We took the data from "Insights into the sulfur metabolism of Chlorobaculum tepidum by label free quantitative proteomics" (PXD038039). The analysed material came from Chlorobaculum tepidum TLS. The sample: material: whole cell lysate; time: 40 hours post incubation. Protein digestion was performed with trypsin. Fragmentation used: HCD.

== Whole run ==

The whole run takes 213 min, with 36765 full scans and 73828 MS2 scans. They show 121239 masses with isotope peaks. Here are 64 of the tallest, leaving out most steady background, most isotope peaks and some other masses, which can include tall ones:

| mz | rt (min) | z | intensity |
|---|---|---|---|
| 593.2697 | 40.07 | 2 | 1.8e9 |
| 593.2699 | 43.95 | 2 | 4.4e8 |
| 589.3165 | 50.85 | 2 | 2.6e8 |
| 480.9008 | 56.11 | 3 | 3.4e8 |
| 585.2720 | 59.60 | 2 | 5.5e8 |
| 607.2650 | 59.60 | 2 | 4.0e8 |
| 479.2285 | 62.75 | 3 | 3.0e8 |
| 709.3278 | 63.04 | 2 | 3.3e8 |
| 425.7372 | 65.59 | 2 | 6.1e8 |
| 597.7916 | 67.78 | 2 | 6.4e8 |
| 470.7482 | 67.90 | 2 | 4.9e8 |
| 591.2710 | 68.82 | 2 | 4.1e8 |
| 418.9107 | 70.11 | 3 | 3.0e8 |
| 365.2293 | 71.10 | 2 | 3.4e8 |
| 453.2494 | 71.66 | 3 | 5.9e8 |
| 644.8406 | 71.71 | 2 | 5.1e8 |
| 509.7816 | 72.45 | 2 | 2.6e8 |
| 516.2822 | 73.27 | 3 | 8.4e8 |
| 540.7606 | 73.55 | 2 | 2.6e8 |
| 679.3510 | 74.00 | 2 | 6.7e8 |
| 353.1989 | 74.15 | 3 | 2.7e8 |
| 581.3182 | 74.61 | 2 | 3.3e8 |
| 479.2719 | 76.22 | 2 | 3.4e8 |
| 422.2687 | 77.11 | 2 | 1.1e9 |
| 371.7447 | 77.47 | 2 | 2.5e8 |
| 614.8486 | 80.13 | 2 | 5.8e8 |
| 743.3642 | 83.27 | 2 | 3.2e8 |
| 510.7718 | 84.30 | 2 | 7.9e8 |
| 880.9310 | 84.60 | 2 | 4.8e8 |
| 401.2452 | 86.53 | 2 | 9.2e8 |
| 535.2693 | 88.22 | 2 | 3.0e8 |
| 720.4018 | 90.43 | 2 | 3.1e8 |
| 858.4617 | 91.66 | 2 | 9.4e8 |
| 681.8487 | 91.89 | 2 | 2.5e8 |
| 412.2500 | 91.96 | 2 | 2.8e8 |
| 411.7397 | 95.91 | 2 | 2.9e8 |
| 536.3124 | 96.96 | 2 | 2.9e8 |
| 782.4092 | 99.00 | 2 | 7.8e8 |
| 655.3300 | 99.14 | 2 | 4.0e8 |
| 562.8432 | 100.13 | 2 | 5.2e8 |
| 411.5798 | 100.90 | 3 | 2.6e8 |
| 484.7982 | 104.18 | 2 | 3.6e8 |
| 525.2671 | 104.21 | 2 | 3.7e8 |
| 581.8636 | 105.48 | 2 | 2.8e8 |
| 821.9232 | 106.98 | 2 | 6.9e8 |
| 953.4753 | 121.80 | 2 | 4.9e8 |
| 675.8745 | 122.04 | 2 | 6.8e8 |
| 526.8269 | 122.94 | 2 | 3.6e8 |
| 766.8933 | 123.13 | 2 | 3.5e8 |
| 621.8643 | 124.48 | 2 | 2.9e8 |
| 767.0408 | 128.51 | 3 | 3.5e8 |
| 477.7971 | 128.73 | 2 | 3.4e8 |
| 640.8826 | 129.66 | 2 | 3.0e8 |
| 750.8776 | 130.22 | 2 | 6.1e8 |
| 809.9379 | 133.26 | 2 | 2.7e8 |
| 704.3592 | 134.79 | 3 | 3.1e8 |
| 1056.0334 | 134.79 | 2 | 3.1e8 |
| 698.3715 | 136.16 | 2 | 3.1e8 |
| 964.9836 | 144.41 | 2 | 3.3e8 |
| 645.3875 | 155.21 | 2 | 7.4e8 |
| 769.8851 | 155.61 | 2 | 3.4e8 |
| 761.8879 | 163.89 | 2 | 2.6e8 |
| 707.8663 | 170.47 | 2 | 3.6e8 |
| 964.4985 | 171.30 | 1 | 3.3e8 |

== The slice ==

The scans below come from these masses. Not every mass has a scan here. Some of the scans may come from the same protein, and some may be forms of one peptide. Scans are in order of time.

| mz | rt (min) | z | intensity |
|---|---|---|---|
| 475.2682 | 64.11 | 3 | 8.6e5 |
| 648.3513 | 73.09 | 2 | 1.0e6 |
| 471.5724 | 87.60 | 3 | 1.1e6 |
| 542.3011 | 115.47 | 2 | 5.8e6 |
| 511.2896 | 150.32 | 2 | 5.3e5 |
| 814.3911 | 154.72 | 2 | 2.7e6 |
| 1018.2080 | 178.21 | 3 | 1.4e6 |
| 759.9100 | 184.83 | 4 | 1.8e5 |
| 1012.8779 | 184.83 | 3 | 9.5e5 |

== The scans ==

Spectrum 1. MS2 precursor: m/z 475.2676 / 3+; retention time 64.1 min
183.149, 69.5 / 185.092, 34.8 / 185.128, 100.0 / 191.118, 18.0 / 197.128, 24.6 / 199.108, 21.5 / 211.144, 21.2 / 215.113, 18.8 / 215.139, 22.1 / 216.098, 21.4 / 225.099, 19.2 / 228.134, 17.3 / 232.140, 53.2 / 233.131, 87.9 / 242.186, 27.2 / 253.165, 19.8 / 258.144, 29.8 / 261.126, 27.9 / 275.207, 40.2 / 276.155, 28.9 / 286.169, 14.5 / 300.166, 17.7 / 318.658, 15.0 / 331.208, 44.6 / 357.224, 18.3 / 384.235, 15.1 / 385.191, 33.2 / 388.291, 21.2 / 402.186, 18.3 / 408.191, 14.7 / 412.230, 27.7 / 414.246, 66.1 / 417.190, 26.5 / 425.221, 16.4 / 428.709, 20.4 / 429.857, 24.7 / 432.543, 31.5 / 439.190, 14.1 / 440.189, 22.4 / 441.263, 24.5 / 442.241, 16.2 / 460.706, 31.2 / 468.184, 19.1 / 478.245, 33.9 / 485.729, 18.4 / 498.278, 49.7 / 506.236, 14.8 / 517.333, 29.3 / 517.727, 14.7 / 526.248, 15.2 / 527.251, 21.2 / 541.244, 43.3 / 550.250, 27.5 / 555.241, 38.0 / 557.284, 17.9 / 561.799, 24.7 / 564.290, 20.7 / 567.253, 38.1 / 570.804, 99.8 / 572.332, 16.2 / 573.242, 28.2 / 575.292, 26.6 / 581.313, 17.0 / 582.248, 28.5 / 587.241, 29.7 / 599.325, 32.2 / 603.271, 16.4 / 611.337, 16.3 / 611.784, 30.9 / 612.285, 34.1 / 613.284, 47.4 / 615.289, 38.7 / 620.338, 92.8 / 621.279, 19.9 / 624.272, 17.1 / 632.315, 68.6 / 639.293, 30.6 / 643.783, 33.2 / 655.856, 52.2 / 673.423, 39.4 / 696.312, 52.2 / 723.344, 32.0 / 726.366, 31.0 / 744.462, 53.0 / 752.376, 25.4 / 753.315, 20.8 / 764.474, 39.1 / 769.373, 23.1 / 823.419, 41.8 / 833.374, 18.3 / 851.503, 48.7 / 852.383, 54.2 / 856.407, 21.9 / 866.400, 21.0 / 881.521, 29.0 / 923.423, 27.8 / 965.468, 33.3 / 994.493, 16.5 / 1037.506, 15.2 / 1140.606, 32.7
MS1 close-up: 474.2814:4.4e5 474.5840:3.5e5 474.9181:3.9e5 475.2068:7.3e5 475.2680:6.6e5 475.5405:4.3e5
Matched peaks: y2 at 275.207; y3 at 388.291; y4 at 517.333; y6 at 673.423; y7 at 744.462; y8 at 881.521; y8++ at 441.263; y11 at 1140.606; y11++ at 570.804; y12++ at 620.338; y13++ at 655.856; b2 at 185.128; b12++ at 575.292; y11-H2O++ at 561.799; y12-H2O++ at 611.337; int(AVG) at 228.134
Assignment: IAVGSDHAGVELKK
Assignment confidence: 0.99
Source protein: Ribose-5-phosphate isomerase (rpiB, Q8KDK0)

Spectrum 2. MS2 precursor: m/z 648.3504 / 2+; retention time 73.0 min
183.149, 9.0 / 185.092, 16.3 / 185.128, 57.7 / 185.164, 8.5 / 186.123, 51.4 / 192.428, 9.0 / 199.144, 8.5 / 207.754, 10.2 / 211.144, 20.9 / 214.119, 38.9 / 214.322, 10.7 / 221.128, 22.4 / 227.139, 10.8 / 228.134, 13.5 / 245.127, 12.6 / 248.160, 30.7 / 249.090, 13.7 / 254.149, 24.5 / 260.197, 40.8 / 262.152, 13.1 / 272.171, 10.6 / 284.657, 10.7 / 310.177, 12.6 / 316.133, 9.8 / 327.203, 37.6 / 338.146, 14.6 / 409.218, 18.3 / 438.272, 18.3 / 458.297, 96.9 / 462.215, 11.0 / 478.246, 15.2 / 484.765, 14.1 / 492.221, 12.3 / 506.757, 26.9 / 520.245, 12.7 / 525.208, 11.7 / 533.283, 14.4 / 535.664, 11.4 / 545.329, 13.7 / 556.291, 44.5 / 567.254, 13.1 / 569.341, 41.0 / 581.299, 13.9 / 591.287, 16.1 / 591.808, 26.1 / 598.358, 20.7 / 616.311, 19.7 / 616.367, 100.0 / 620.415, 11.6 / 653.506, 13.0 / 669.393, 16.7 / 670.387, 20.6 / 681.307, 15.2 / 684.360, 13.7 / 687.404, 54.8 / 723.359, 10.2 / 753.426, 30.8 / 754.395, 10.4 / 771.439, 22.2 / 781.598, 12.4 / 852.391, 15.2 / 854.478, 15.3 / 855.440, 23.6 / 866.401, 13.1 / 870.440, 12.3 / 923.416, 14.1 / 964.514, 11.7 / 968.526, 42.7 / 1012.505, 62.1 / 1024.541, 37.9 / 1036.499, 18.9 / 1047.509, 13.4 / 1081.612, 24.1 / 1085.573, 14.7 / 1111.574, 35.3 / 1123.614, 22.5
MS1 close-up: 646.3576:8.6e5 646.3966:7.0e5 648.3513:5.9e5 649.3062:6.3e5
Relative to scan 1, the neutral mass is about 128.09 Da lighter. Recurring here: that scan's b2. Moved by the same mass: that scan's y3 to 260.197 (y2 here), y6 to 545.329 (y5 here), y7 to 616.367 (y6 here), y8 to 753.426 (y7 here), y11 to 1012.505 (y10 here).
Matched peaks: y2 at 260.197; y5 at 545.329; y6 at 616.367; y7 at 753.426; y9++ at 478.246; y10 at 1012.505; y10++ at 506.757; y11 at 1111.574; y11++ at 556.291; y12++ at 591.808; b2 at 185.128; b11 at 1036.499; y6-H2O at 598.358; int(AVG) at 228.134
Assignment: IAVGSDHAGVELK
Assignment confidence: 0.99
Source protein: Ribose-5-phosphate isomerase (rpiB, Q8KDK0)

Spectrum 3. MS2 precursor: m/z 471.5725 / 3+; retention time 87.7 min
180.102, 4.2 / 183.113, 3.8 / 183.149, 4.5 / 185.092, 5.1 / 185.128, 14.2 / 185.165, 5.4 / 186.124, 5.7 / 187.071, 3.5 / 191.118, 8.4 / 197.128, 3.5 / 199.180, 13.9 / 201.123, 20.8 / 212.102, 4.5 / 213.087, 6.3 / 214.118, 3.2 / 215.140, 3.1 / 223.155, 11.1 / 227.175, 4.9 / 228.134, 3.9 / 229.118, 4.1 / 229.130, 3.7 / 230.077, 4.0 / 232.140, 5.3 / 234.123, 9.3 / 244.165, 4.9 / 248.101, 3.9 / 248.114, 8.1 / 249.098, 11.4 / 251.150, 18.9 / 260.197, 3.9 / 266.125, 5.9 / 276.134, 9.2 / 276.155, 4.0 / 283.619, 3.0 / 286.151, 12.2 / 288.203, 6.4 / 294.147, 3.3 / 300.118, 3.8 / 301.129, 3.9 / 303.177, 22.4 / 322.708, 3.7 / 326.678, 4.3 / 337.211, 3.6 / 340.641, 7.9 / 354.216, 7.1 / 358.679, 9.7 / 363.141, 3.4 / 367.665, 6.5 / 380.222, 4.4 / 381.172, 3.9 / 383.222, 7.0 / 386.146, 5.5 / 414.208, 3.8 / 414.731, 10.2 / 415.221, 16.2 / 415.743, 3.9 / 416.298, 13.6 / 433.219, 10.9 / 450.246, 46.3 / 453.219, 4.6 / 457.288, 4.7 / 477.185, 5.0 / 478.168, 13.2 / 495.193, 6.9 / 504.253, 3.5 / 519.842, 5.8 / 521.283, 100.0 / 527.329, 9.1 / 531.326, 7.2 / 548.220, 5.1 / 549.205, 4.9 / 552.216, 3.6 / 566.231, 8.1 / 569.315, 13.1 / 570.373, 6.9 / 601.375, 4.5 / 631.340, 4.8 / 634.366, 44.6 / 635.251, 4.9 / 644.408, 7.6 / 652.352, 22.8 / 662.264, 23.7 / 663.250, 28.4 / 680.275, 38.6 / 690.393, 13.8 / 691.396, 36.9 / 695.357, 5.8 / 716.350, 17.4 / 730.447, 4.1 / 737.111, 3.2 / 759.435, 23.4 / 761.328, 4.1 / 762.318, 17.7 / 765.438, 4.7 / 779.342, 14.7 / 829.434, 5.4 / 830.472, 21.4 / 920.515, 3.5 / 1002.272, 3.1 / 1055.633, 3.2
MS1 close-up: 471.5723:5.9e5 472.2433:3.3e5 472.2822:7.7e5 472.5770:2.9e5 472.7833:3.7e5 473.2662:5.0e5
Matched peaks: y3 at 303.177; y4 at 450.246; y5 at 521.283; y6 at 634.366; b2 at 266.125; b4 at 495.193; b4++ at 248.101; b5 at 566.231; b5++ at 283.619; b6 at 680.275; b6++ at 340.641; b7 at 779.342; y2-NH3 at 229.130; y3-NH3 at 286.151; y4-NH3 at 433.219; y5-NH3 at 504.253; b2-H2O at 248.114; b2-NH3 at 249.098; b3-NH3 at 363.141; b4-H2O at 477.185; b4-NH3 at 478.168; b5-H2O at 548.220; b5-NH3 at 549.205; b6-H2O at 662.264; b6-NH3 at 663.250; b7-H2O at 761.328; b7-NH3 at 762.318; b7-H2O++ at 381.172; int(LA) at 185.128; int(NV-CO) at 186.124; int(DA) at 187.071; int(NV) at 214.118; int(ND) at 230.077; int(AFG) at 276.134
Assignment: QHNDANVLAFGAR
Assignment confidence: 0.99
Source protein: Ribose-5-phosphate isomerase (rpiB, Q8KDK0)

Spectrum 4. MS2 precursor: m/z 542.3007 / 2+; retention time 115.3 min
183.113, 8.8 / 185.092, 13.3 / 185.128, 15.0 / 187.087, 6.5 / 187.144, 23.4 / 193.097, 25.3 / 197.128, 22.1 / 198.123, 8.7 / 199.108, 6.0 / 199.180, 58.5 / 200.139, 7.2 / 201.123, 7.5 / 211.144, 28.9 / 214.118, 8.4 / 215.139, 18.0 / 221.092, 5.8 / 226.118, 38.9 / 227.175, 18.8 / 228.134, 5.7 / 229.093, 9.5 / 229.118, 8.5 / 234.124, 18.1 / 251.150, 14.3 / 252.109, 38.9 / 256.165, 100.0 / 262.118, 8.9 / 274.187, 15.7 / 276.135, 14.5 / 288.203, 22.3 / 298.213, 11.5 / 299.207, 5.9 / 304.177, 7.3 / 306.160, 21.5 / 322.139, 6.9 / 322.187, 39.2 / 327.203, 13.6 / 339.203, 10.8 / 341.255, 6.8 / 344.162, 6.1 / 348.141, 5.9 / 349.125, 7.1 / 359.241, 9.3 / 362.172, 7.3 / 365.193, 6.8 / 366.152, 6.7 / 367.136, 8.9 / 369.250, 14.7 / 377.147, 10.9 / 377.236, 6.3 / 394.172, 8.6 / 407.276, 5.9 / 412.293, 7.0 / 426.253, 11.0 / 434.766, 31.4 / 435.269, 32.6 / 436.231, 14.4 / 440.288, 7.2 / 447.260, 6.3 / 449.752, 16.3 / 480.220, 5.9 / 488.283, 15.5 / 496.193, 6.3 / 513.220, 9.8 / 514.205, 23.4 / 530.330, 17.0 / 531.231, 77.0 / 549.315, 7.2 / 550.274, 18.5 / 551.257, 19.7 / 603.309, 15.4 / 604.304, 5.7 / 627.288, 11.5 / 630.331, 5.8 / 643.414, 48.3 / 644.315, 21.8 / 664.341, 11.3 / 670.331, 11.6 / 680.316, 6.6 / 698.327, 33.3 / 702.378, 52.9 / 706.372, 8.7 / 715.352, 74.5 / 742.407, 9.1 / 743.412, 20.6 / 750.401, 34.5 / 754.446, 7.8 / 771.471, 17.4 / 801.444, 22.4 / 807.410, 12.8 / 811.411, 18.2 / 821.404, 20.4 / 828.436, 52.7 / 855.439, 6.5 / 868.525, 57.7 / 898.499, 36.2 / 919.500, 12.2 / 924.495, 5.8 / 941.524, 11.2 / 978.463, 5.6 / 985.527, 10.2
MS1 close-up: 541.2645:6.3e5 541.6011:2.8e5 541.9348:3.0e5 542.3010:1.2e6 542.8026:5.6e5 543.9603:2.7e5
Matched peaks: y3 at 394.172; y4 at 531.231; y5 at 644.315; y6 at 715.352; y7 at 828.436; y8 at 941.524; b3 at 256.165; b4 at 369.250; b5 at 440.288; y2-H2O at 262.118; y3-NH3 at 377.147; y4-H2O at 513.220; y4-NH3 at 514.205; y5-NH3 at 627.288; y6-NH3 at 698.327; y7-NH3 at 811.411; y8-NH3 at 924.495; a4 at 341.255; a5 at 412.293; int(ALI) at 298.213; int(AIH) at 322.187; int(IHN) at 365.193; int(HNN) at 366.152; int(IAIH) at 435.269; int(AIHN) at 436.231
Assignment: AALIAIHNNF
Assignment confidence: 0.99
Source protein: Holliday junction branch migration complex subunit RuvA (ruvA, Q8KFR0)

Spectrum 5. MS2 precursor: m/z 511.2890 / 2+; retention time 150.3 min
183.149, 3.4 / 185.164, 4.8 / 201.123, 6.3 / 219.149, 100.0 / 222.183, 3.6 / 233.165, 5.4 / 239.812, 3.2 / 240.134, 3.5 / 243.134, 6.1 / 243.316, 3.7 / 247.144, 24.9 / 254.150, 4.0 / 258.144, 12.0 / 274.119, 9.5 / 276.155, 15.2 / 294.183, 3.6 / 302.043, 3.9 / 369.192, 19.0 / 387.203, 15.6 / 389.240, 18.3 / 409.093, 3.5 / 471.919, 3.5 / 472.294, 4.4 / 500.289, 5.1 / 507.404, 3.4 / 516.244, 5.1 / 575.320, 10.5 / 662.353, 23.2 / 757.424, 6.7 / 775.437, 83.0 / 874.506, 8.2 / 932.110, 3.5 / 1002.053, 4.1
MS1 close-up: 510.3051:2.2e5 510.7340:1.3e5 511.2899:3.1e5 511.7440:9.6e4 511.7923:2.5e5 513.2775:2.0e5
Matched peaks: y2 at 276.155; y3 at 389.240; y4 at 575.320; y5 at 662.353; y6 at 775.437; y7 at 874.506; b2 at 247.144; y2-H2O at 258.144; y6-H2O at 757.424; a2 at 219.149; int(LS) at 201.123; int(LE) at 243.134; int(SW) at 274.119; int(LSW-H2O) at 369.192; int(LSW) at 387.203; int(LSWL) at 500.289; int(SWLE) at 516.244
Assignment: FVLSWLEK
Assignment confidence: 0.99
Source protein: Ribose-5-phosphate isomerase (rpiB, Q8KDK0)

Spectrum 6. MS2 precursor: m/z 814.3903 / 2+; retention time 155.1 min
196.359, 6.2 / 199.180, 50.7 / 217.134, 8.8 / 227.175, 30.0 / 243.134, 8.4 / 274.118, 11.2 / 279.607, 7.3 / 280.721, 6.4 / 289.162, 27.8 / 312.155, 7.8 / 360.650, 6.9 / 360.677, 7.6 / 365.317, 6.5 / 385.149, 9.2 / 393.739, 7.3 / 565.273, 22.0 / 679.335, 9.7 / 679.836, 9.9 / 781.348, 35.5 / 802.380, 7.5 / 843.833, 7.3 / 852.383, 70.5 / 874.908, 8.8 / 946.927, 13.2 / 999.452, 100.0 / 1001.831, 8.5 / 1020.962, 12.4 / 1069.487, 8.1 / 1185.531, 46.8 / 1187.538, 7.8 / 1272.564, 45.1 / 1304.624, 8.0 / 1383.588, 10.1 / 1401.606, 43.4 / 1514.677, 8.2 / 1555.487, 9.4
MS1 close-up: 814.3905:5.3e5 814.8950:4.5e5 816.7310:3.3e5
Matched peaks: y3 at 289.162; y5 at 565.273; y7 at 781.348; y8 at 852.383; y9 at 999.452; y10 at 1185.531; y11 at 1272.564; y12 at 1401.606; y13 at 1514.677; b2 at 227.175; y12-H2O at 1383.588; a2 at 199.180; int(LE) at 243.134; int(SW) at 274.118
Assignment: ILESWFASEFEGGR
Assignment confidence: 0.99
Source protein: Ribose-5-phosphate isomerase (rpiB, Q8KDK0)

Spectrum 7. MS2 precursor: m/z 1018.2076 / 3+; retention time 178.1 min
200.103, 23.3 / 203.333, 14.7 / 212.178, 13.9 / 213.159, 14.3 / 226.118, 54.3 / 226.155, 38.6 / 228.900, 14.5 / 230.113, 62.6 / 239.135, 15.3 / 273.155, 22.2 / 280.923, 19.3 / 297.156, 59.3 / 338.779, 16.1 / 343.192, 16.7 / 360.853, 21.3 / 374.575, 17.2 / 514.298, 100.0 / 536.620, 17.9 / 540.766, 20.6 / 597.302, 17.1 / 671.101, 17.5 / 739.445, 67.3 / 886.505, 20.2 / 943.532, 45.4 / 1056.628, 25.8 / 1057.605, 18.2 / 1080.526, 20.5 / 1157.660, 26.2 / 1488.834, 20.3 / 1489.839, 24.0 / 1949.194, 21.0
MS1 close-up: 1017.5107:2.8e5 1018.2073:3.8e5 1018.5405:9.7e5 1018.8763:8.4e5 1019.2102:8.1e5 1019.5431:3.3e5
Matched peaks: y5 at 514.298; y7 at 739.445; y8 at 886.505; y9 at 943.532; y10 at 1056.628; y11 at 1157.660; y14 at 1488.834; b3 at 230.113; b7 at 597.302; int(QA) at 200.103; int(PQ) at 226.118; int(PK) at 226.155; int(APQ) at 297.156; y14 isotope at 1489.839
Assignment: TAGAPQALQLNEDALAALM(ox)TLGFPKPAAQK
Assignment confidence: 0.90
Source protein: Holliday junction branch migration complex subunit RuvA (ruvA, Q8KFR0)

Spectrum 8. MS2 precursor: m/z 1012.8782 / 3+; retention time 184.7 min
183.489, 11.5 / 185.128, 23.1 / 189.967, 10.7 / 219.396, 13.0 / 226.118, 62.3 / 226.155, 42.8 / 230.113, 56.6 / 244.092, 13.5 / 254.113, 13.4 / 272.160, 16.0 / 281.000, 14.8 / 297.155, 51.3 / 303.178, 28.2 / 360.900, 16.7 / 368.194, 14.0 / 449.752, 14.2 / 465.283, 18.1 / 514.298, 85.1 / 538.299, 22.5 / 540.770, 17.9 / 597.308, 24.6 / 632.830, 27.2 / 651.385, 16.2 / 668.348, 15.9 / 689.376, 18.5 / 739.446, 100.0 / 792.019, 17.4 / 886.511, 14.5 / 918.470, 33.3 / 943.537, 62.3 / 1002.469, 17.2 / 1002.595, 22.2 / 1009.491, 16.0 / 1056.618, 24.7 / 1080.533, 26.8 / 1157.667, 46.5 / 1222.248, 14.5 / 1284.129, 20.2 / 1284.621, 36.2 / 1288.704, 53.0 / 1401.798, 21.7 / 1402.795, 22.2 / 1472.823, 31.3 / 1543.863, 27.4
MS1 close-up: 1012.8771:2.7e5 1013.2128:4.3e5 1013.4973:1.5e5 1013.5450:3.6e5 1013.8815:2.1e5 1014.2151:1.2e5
Compared with scan 7, the neutral mass is about 15.99 Da lighter. Shared peaks include scan 7's b3, y5, y7, y8, y9, y10 and y11. Moved by the same mass: scan 7's y14 to 1472.823.
Matched peaks: y5 at 514.298; y7 at 739.446; y8 at 886.511; y9 at 943.537; y10 at 1056.618; y11 at 1157.667; y12 at 1288.704; y13 at 1401.798; y14 at 1472.823; y15 at 1543.863; b3 at 230.113; int(AL) at 185.128; int(PQ) at 226.118; int(PK) at 226.155; int(NE) at 244.092; int(TLG) at 272.160; int(APQ) at 297.155; int(APQA) at 368.194; int(PKPAA) at 465.283; int(PQALQ) at 538.299; int(PQALQL) at 651.385; y13 isotope at 1402.795
Assignment: TAGAPQALQLNEDALAALMTLGFPKPAAQK
Assignment confidence: 0.90
Source protein: Holliday junction branch migration complex subunit RuvA (ruvA, Q8KFR0)

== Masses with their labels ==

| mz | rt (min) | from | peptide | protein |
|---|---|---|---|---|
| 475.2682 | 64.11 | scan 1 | IAVGSDHAGVELKK | rpiB |
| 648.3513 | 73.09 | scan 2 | IAVGSDHAGVELK | rpiB |
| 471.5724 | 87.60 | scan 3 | QHNDANVLAFGAR | rpiB |
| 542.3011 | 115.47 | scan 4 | AALIAIHNNF | ruvA |
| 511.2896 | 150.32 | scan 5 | FVLSWLEK | rpiB |
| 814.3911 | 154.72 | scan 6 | ILESWFASEFEGGR | rpiB |
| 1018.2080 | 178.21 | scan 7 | TAGAPQALQLNEDALAALM(ox)TLGFPKPAAQK | ruvA |
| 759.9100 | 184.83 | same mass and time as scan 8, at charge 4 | TAGAPQALQLNEDALAALMTLGFPKPAAQK | ruvA |
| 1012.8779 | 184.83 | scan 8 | TAGAPQALQLNEDALAALMTLGFPKPAAQK | ruvA |

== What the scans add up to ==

- Scans 1, 2, 3, 5 and 6: 5 peptides of Ribose-5-phosphate isomerase (rpiB, Q8KDK0). These scans cover residues 3-24, 97-109 and 119-132 of its 144 residues.
- Scans 4, 7 and 8: 2 peptides of Holliday junction branch migration complex subunit RuvA (ruvA, Q8KFR0). These scans cover residues 143-172 and 192-201 of its 201 residues.